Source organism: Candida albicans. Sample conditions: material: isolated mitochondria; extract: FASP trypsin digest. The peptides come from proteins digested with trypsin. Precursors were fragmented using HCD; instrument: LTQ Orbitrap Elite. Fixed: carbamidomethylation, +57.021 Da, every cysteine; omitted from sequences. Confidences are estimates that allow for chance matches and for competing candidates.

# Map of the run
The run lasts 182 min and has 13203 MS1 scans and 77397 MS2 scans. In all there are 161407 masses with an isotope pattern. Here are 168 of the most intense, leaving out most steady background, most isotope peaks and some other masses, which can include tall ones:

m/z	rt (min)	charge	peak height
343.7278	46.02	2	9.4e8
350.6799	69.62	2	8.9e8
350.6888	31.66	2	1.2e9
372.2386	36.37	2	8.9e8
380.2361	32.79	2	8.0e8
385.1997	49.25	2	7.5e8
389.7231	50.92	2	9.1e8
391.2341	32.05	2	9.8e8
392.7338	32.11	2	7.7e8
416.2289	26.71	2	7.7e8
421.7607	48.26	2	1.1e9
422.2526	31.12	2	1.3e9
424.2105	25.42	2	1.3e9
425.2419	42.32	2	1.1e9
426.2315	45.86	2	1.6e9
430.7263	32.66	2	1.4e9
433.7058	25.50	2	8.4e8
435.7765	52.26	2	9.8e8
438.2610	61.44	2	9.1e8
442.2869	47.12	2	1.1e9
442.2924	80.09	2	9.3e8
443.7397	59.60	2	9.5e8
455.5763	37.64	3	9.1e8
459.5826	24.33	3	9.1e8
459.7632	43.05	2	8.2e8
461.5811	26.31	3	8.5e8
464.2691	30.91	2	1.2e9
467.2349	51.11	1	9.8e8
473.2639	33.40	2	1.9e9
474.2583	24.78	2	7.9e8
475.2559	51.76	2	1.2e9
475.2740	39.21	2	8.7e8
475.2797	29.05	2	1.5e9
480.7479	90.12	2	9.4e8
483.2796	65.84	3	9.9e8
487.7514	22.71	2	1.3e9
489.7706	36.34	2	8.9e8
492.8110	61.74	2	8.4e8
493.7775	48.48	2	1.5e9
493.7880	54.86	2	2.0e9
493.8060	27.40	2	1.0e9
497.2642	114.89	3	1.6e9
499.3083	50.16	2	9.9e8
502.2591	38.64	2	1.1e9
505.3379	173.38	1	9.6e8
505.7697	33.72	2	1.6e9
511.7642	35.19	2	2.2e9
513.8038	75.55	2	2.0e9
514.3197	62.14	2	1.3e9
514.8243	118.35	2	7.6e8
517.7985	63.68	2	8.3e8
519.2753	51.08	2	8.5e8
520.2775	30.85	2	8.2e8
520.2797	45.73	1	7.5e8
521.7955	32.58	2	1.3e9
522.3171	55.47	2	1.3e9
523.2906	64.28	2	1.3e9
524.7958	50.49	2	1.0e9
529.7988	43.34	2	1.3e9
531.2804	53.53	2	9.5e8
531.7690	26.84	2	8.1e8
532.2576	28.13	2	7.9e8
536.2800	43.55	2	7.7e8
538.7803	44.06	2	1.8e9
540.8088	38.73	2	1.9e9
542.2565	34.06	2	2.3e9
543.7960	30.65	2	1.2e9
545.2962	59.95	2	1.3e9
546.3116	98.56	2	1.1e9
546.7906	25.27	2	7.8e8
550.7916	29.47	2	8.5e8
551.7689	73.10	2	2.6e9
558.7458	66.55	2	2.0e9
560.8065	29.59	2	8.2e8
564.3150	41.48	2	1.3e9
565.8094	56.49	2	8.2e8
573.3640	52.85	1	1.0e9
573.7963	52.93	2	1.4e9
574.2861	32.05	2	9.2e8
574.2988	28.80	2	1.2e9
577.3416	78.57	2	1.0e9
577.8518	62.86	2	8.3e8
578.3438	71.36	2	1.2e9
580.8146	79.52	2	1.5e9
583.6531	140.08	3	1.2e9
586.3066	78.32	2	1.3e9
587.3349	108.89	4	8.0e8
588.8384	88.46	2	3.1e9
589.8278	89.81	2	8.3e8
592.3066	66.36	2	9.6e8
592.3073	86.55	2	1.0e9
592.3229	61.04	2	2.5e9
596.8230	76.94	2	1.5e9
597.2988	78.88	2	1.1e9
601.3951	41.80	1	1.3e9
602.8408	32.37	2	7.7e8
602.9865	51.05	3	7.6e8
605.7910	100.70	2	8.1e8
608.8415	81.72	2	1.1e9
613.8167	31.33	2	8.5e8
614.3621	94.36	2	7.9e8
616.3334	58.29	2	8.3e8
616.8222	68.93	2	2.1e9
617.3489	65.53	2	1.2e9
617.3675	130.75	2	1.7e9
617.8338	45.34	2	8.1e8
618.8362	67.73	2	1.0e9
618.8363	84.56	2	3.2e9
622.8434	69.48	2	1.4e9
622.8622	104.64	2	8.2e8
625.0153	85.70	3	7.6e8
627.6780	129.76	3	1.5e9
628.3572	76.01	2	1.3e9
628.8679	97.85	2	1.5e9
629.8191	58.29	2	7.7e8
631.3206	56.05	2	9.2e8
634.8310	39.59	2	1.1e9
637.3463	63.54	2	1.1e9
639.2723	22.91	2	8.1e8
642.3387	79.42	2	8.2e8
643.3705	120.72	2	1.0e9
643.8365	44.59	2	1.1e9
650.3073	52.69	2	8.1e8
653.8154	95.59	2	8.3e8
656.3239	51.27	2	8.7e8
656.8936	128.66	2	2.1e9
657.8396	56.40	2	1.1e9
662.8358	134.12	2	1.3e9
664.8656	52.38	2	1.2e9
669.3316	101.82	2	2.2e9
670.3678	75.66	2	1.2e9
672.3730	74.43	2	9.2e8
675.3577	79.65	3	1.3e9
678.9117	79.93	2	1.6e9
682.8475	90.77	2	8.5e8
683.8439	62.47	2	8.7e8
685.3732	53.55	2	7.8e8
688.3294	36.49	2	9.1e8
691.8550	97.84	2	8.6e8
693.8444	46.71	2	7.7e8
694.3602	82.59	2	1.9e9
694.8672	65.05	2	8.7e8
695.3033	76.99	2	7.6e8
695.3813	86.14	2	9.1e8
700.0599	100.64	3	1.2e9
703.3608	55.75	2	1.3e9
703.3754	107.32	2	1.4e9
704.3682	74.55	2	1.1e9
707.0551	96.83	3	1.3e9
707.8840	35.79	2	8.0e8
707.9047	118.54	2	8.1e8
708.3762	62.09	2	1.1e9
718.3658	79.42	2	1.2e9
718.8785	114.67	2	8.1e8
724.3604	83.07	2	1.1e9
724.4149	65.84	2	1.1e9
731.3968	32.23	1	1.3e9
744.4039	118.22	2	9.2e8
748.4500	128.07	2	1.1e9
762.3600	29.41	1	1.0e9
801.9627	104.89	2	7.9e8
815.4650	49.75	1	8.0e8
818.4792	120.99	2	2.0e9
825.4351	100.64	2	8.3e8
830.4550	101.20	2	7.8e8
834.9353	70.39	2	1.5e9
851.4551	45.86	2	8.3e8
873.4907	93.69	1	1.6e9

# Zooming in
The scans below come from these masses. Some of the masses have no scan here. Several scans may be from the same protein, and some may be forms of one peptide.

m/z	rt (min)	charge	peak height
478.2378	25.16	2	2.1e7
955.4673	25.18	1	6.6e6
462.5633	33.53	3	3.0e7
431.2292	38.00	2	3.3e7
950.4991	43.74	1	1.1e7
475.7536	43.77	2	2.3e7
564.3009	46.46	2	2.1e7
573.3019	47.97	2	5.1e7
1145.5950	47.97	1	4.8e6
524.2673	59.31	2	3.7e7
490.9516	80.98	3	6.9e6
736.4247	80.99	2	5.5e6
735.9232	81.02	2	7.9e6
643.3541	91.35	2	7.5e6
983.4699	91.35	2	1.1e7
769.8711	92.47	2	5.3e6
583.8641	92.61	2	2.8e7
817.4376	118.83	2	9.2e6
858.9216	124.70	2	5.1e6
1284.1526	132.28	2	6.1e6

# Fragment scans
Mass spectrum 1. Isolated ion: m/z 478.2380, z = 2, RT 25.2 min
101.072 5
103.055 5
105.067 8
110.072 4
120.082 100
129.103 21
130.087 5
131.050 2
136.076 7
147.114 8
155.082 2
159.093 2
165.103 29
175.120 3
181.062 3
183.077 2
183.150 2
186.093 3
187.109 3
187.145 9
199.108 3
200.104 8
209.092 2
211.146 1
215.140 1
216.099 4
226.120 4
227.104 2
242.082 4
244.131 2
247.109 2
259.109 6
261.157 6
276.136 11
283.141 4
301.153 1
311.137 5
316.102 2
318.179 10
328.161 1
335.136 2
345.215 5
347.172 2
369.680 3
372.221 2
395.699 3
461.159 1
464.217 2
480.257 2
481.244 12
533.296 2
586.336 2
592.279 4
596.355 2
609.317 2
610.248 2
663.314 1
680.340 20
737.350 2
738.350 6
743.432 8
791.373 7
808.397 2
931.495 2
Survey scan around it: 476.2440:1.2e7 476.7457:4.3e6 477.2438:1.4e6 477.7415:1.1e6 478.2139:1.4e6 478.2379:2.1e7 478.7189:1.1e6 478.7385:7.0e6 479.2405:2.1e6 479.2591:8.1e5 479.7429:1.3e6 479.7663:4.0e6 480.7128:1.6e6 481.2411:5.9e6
Annotation:
y1 +K	147.11
y2 +N	261.16
y3 +G	318.18
y4 +Y	481.24
y6 +AQ	680.34
y7 +Q	808.40
b2 +FQ	276.14
b3 +A	347.17
y1-H2O	129.10
y1-NH3	130.09
y2-NH3	244.13
y3-NH3	301.15
y4-NH3	464.22
y5-NH3	592.28
y6-NH3	663.31
y7-NH3	791.37
b2-NH3	259.11
internal QA	200.10
internal QAQ	328.16
internal YGN	335.14
immonium Q	101.07
immonium F	120.08
immonium Y	136.08
Peptide call: FQAQYGNK
Confidence in the match: 0.99

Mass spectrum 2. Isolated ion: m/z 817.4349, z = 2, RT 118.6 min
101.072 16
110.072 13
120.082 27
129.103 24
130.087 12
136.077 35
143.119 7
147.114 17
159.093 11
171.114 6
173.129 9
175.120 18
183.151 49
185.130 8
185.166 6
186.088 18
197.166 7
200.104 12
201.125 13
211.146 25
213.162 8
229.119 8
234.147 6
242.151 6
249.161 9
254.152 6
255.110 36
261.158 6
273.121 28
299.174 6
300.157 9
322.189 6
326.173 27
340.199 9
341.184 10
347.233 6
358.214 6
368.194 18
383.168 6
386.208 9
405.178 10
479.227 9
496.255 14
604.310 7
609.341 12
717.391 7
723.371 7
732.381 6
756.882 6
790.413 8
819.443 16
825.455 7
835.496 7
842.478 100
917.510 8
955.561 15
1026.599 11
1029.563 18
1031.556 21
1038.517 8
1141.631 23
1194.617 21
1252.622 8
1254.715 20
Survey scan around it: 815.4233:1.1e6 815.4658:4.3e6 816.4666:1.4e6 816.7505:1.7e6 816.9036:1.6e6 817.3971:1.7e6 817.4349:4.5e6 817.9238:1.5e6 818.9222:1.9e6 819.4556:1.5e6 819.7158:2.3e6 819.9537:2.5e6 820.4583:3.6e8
Annotation:
y1 +R	175.12
y5	604.31
y6 +I	717.39
y8 +VT	917.51
y9 +N	1031.56
y10 +Y	1194.62
b2 +LD	229.12
b3 +P	326.17
b9	1029.56
y2-NH3	273.12
a2	201.13
immonium Y	136.08
Peptide call: LDPIYNVTISLNDR isolated at M+1
Confidence in the match: 0.99

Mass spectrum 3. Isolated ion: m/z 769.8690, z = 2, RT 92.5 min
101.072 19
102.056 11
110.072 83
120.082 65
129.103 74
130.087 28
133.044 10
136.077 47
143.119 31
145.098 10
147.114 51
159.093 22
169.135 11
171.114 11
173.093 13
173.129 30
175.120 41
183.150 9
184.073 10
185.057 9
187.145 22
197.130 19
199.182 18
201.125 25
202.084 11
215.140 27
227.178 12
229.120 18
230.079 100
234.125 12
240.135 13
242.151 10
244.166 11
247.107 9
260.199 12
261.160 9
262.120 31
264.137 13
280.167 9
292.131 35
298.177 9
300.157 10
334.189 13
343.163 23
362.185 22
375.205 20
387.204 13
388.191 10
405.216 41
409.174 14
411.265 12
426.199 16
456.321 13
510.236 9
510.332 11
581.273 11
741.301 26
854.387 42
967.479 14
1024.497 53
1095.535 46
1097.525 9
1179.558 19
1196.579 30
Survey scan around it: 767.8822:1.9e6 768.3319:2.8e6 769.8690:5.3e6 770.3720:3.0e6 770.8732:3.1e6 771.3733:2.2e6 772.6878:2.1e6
Annotation:
y1 +R	175.12
y4 +GYD	510.24
y5 +A	581.27
y6 +C	741.30
y7 +I	854.39
y8 +I	967.48
y9 +G	1024.50
y10 +A	1095.54
y11 +T	1196.58
b2 +DN	230.08
b3 +L	343.16
y11-NH3	1179.56
b4-H2O	426.20
a2	202.08
internal AGI	242.15
internal AGY	292.13
immonium C(cam)	133.04
immonium Y	136.08
Peptide call: DNLTAGIICAGYDR
Confidence in the match: 0.99

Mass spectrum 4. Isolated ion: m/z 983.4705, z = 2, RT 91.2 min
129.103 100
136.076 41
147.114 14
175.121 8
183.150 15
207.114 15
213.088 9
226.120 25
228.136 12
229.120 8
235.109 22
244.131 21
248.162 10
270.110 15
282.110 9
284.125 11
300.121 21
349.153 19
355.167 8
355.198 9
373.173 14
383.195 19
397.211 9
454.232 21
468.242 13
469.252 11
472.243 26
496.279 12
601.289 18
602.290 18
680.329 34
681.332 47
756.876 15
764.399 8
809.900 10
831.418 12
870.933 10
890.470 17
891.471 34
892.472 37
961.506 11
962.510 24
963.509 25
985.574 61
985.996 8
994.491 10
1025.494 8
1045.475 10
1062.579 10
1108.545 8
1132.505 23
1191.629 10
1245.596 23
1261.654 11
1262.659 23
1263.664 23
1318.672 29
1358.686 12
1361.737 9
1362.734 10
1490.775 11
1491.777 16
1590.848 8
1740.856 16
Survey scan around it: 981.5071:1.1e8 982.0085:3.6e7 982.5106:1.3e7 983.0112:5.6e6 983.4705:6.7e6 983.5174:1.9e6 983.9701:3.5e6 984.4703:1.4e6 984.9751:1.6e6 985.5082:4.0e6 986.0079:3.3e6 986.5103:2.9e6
Annotation:
y1 +K	147.11
y2 +T	248.16
y7	764.40
y9 +TE	994.49
y10 +N	1108.55
y12 +PL	1318.67
b2 +YA	235.11
b3 +N	349.15
y1-H2O	129.10
a2	207.11
immonium Y	136.08
Peptide call: YANPSDPLNTEASNLMTK
Confidence in the match: 0.90

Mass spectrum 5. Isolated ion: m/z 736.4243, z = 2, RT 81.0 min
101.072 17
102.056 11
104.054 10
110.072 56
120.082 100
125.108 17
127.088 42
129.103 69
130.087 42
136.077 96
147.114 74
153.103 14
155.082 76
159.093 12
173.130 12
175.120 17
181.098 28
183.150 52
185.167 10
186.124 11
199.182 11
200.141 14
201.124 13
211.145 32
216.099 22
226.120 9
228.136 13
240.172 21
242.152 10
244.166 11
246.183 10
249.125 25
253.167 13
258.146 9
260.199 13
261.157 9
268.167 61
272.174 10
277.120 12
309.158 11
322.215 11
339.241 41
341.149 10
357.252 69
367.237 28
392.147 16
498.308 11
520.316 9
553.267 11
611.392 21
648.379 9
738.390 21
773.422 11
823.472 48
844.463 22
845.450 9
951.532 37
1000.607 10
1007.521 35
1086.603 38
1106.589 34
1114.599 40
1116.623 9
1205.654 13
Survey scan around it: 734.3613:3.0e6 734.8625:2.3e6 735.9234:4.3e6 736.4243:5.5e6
Annotation:
y1 +K	147.11
y2 +I	260.20
y3 +P	357.25
y4 +Y	520.32
y5 +Q	648.38
b4	498.31
b5 +L	611.39
b7 +PD	823.47
b8 +Q	951.53
b9 +Y	1114.60
y1-H2O	129.10
y1-NH3	130.09
y3-H2O	339.24
b2-NH3	253.17
a9	1086.60
internal PDQ	341.15
immonium Q	101.07
immonium E	102.06
immonium Y	136.08
Peptide call: IRVELPDQYPIK isolated at M+1
Confidence in the match: 0.99

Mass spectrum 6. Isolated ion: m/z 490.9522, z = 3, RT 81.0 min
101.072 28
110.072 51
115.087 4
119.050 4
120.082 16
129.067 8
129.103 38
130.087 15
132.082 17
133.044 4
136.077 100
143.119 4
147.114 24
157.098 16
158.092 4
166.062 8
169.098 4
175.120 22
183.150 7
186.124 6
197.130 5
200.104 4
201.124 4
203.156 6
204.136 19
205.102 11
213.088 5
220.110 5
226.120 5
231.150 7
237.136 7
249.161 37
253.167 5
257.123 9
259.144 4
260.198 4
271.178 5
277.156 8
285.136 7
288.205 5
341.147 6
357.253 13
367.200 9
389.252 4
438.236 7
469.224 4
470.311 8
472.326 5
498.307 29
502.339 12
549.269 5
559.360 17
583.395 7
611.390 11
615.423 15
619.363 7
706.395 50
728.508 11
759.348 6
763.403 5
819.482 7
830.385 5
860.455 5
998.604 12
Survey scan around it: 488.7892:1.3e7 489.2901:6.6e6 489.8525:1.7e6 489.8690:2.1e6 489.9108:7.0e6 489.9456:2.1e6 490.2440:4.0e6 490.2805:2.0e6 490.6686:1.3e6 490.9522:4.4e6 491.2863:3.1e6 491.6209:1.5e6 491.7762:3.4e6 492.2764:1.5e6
Annotation:
y1 +K	147.11
y2 +I	260.20
y3 +P	357.25
y6 +DQY	763.40
y7 +P	860.46
b4	498.31
b5 +L	611.39
y1-H2O	129.10
y1-NH3	130.09
b2-NH3	253.17
a4	470.31
a5	583.40
internal PDQ	341.15
immonium Q	101.07
immonium Y	136.08
Peptide call: IRVELPDQYPIK
Confidence in the match: 0.99

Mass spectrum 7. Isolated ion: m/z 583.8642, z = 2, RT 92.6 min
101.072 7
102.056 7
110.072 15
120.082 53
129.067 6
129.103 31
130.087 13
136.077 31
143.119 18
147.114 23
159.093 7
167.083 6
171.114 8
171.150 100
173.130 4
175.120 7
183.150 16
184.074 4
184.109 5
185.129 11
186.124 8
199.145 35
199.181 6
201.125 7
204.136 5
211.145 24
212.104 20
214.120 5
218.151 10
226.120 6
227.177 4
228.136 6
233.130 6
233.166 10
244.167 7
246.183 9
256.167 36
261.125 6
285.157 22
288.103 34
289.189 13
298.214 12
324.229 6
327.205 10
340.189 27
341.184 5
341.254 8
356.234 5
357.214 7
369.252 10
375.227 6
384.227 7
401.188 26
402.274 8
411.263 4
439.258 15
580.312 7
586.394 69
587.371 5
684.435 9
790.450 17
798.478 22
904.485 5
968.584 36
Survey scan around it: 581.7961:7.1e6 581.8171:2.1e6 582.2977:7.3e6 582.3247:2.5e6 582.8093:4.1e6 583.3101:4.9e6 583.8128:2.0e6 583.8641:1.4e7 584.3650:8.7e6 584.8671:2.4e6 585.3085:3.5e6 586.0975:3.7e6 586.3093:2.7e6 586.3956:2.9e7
Annotation:
y1 +K	147.11
y2 +V	246.18
y3 +E	375.23
y6 +VPL	684.44
y7 +N	798.48
y9 +GI	968.58
b2 +VV	199.15
b3 +G	256.17
b4 +I	369.25
y1-H2O	129.10
y1-NH3	130.09
y3-H2O	357.21
a2	171.15
a4	341.25
internal GIN	285.16
internal INV	327.21
internal PLE	340.19
internal VGIN	384.23
internal VPLE	439.26
immonium E	102.06
Peptide call: VVGINVPLEVK
Confidence in the match: 0.99

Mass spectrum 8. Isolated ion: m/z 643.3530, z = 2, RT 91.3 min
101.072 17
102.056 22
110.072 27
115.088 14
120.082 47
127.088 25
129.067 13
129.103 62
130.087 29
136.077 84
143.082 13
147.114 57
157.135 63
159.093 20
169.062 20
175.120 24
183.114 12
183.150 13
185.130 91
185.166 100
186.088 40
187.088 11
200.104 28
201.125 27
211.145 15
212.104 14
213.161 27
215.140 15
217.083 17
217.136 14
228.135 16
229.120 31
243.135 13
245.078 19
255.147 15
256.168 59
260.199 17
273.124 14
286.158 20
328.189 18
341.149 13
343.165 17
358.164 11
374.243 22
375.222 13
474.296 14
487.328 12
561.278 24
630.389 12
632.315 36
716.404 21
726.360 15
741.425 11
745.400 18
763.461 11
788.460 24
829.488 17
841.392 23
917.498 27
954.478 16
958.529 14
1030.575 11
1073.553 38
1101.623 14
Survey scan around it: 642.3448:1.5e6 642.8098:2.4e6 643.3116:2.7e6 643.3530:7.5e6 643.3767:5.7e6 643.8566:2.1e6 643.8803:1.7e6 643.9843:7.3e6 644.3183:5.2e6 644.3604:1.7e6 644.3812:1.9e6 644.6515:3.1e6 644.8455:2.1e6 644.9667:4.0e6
Annotation:
y1 +K	147.11
y2 +I	260.20
y3 +N	374.24
y4 +I	487.33
y6 +ND	716.40
y7 +L	829.49
y8 +E	958.53
y9 +D	1073.55
b2 +VL	213.16
b3 +D	328.19
y1-H2O	129.10
y1-NH3	130.09
a2	185.17
internal LND	343.17
internal LDE	358.16
immonium E	102.06
Peptide call: VLDELNDINIK
Confidence in the match: 0.90
Likely interfering peptide: IAALESAGVVVEK, 2+, precursor 643.38. Ions: b2 185.13, b3 256.17, y4 474.30, y6 630.39, y8 788.46, y9 917.50, y11 1101.62

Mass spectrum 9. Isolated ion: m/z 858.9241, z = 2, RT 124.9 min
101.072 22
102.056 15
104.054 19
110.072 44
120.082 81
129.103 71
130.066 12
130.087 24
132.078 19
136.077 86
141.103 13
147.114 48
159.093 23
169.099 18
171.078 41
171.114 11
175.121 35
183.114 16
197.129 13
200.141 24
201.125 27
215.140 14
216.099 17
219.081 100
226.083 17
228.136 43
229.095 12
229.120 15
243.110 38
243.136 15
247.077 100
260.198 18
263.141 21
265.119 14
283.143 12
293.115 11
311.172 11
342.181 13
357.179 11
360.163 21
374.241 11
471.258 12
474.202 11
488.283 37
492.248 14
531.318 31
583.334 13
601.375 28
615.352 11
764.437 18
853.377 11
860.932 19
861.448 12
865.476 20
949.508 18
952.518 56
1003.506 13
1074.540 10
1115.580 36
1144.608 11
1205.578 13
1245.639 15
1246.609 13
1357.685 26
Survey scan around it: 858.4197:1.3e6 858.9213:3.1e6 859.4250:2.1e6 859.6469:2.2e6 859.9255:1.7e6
Annotation:
y1 +K	147.11
y2 +L	260.20
y3 +N	374.24
y4 +N	488.28
y5 +L	601.38
y6 +Y	764.44
y7 +T	865.48
y8 +S	952.52
y9 +Y	1115.58
y11 +NQ	1357.69
b2 +DM	247.08
b3 +I	360.16
b4 +N	474.20
y1-H2O	129.10
y1-NH3	130.09
y4-NH3	471.26
a2	219.08
internal IN-CO	200.14
internal IN	228.14
internal NN	229.10
internal NQ	243.11
internal TY	265.12
internal LNN	342.18
internal TYLN	492.25
immonium Q	101.07
immonium M	104.05
immonium Y	136.08
Peptide call: DMINQYSTYLNNLK
Confidence in the match: 0.99

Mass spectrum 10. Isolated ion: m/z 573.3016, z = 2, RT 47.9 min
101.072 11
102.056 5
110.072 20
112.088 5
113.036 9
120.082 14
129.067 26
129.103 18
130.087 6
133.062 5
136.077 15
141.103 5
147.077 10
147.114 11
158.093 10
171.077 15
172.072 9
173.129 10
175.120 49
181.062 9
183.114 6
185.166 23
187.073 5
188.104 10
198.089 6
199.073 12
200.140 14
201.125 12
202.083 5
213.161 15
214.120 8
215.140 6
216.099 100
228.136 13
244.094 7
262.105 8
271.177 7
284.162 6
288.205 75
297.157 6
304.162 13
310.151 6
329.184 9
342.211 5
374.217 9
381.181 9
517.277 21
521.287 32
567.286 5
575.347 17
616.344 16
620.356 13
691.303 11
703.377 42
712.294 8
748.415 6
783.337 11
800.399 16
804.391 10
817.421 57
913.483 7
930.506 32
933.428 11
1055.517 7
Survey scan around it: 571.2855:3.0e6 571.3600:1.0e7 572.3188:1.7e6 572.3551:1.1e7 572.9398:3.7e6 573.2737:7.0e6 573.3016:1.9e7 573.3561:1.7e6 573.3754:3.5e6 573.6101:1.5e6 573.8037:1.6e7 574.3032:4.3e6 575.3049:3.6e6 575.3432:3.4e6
Annotation:
y1 +R	175.12
y2 +L	288.21
y4 +ND	517.28
y5 +V	616.34
y6 +S	703.38
y7 +N	817.42
y8 +L	930.51
b2 +TN	216.10
b3 +L	329.18
y1-NH3	158.09
y2-NH3	271.18
y7-NH3	800.40
y8-NH3	913.48
b2-H2O	198.09
b2-NH3	199.07
a2	188.10
internal NL-CO	200.14
internal NS	202.08
internal VN	214.12
internal NL	228.14
immonium R-NH3	112.09
Peptide call: TNLNSVNDLR
Confidence in the match: 0.99

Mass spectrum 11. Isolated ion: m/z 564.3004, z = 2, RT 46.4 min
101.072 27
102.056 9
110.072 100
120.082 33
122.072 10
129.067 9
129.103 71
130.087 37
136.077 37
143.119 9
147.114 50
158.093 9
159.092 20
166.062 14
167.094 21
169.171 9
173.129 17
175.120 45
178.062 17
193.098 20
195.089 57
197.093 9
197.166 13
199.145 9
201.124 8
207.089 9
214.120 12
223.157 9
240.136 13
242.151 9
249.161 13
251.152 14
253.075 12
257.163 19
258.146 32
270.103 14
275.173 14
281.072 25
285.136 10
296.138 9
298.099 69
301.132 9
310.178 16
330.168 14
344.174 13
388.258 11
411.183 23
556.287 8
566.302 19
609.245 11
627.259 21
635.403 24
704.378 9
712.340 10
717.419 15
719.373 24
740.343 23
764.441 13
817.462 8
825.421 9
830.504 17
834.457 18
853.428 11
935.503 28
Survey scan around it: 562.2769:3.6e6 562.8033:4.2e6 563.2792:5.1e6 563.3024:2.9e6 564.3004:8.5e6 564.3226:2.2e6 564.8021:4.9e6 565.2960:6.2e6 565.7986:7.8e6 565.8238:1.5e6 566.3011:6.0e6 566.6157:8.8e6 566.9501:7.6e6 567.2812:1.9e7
Annotation:
y1 +K	147.11
y2 +Q	275.17
y3 +L	388.26
y6 +SEI	717.42
y7 +L	830.50
b2 +CH	298.10
b3 +L	411.18
b5 +SE	627.26
b6 +I	740.34
b7 +L	853.43
y1-H2O	129.10
y1-NH3	130.09
y2-H2O	257.16
y2-NH3	258.15
b5-H2O	609.25
a2	270.10
internal LSE	330.17
immonium Q	101.07
immonium E	102.06
immonium H	110.07
Peptide call: CHLSEILQK
Confidence in the match: 0.99

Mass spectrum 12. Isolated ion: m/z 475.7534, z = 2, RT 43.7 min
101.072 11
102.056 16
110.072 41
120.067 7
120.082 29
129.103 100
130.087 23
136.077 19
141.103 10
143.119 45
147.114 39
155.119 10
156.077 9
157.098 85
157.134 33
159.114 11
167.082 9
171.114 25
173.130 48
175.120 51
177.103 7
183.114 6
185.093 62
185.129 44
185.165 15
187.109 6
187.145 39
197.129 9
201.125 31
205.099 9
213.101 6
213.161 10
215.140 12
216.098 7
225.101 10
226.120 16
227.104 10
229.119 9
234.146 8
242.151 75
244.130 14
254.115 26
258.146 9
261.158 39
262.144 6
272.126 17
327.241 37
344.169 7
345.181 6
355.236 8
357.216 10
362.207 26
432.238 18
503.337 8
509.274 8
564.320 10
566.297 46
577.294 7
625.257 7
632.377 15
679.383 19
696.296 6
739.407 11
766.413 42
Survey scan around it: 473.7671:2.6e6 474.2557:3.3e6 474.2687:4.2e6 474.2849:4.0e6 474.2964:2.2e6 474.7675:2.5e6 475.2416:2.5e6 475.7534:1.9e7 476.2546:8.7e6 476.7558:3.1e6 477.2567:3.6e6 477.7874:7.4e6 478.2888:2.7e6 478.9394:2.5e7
Annotation:
y1 +K	147.11
y2 +N	261.16
y3 +T	362.21
y4 +F	509.27
y5 +G	566.30
y6 +I	679.38
y7 +S	766.41
y8++ +P	432.24
b2 +SP	185.09
b3 +S	272.13
y1-H2O	129.10
y1-NH3	130.09
y3-NH3	345.18
b2-H2O	167.08
b3-H2O	254.12
a2	157.10
a3	244.13
internal SIG	258.15
immonium F	120.08
Peptide call: SPSIGFTNK
Confidence in the match: 0.99

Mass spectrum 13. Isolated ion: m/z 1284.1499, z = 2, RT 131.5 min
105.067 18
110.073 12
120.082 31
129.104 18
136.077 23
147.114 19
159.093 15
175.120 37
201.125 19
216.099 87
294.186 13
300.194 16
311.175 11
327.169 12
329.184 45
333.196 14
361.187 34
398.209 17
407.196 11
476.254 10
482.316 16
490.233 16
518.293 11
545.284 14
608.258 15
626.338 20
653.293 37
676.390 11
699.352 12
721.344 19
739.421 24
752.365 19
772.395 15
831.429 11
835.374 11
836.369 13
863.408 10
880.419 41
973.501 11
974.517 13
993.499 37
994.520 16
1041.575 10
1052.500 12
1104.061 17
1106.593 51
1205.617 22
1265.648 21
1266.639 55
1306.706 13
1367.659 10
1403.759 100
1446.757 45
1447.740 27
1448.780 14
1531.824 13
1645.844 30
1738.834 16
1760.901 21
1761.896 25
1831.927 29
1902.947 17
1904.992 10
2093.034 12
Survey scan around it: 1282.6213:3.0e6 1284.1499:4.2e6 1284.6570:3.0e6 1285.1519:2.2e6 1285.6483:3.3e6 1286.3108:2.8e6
Annotation: -
Peptide call: unassigned
Seems to contain ions of: SQIFSTAADNQPTVLIQVYEGER, 2+, precursor 1283.66. Ions: y1 175.12, b2 216.10, b3 329.18, b4 476.25, y5 653.29, y7 880.42, y8 993.50, y11 1306.71, y12 1403.76, y14 1645.84, y16 1831.93, y17 1902.95

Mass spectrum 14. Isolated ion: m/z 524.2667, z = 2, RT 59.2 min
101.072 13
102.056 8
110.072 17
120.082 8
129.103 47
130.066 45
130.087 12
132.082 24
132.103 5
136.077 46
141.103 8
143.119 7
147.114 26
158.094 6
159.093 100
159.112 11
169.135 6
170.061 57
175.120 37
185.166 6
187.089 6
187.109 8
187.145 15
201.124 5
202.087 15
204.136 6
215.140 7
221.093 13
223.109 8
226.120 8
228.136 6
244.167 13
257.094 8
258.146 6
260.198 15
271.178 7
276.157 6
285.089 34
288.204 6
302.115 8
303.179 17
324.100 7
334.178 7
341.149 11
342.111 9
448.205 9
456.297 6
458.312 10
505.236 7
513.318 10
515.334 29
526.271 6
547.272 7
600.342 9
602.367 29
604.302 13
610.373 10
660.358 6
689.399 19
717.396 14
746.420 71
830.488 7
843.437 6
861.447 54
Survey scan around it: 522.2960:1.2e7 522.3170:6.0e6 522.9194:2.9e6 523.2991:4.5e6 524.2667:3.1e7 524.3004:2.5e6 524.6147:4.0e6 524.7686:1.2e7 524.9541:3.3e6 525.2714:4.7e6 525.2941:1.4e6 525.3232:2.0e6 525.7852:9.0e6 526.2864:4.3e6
Annotation:
y1 +R	175.12
y2 +I	288.20
y4 +GL	458.31
y5 +G	515.33
y6 +S	602.37
y7 +S	689.40
y8 +G	746.42
y9 +D	861.45
b2 +WD	302.12
y1-NH3	158.09
y2-NH3	271.18
y9-H2O	843.44
internal GGL	228.14
immonium W	159.09
Peptide call: WDGSSGGLIR
Confidence in the match: 0.99

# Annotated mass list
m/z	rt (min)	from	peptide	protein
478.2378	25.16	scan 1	FQAQYGNK	AIM23
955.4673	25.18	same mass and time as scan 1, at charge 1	FQAQYGNK	AIM23
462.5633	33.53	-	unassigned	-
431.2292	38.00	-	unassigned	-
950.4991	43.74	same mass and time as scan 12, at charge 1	SPSIGFTNK	UBC8
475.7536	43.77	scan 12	SPSIGFTNK	UBC8
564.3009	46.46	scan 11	CHLSEILQK	AIM23
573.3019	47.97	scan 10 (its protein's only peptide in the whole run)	TNLNSVNDLR	SPC2 (rests on one peptide)
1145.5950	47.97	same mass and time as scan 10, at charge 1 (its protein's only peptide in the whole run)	TNLNSVNDLR	SPC2 (rests on one peptide)
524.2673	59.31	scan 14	WDGSSGGLIR	PRE3
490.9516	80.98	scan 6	IRVELPDQYPIK	UBC8
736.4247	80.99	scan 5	IRVELPDQYPIK isolated at M+1	UBC8
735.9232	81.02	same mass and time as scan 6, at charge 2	IRVELPDQYPIK	UBC8
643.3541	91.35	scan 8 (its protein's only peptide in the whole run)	VLDELNDINIK	Uncharacterized protein (A0A8H6BTI3) (rests on one peptide)
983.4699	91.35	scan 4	YANPSDPLNTEASNLMTK	UBC8
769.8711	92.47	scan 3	DNLTAGIICAGYDR	PRE3
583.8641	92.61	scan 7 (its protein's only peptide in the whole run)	VVGINVPLEVK	Bifunctional 4-hydroxy-4-methyl-2-oxoglutarate aldolase/oxaloacetate decarboxylase (Q5AP69) (rests on one peptide)
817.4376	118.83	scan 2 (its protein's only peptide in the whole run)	LDPIYNVTISLNDR isolated at M+1	SPC2 (rests on one peptide)
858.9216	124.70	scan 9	DMINQYSTYLNNLK	AIM23
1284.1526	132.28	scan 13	unassigned	-

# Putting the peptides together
- Scans 1, 9 and 11: 3 peptides of Altered inheritance of mitochondria protein 23, mitochondrial (AIM23, Q59YU1). These scans cover residues 31-38, 140-148 and 191-204 of its 429 residues.
- Scans 2 and 10: 2 peptides of Signal peptidase complex subunit 2 (SPC2, Q59SJ1). These scans cover residues 7-16 and 117-130 of its 169 residues.
- Scans 3 and 14: 2 peptides of Proteasome subunit beta (PRE3, A0A1D8PK85). These scans cover residues 113-126 and 187-196 of its 214 residues.
- Scans 4, 5, 6 and 12: 3 peptides of E2 ubiquitin-conjugating protein (UBC8, Q59T91). These scans cover residues 51-71 and 113-130 of its 190 residues.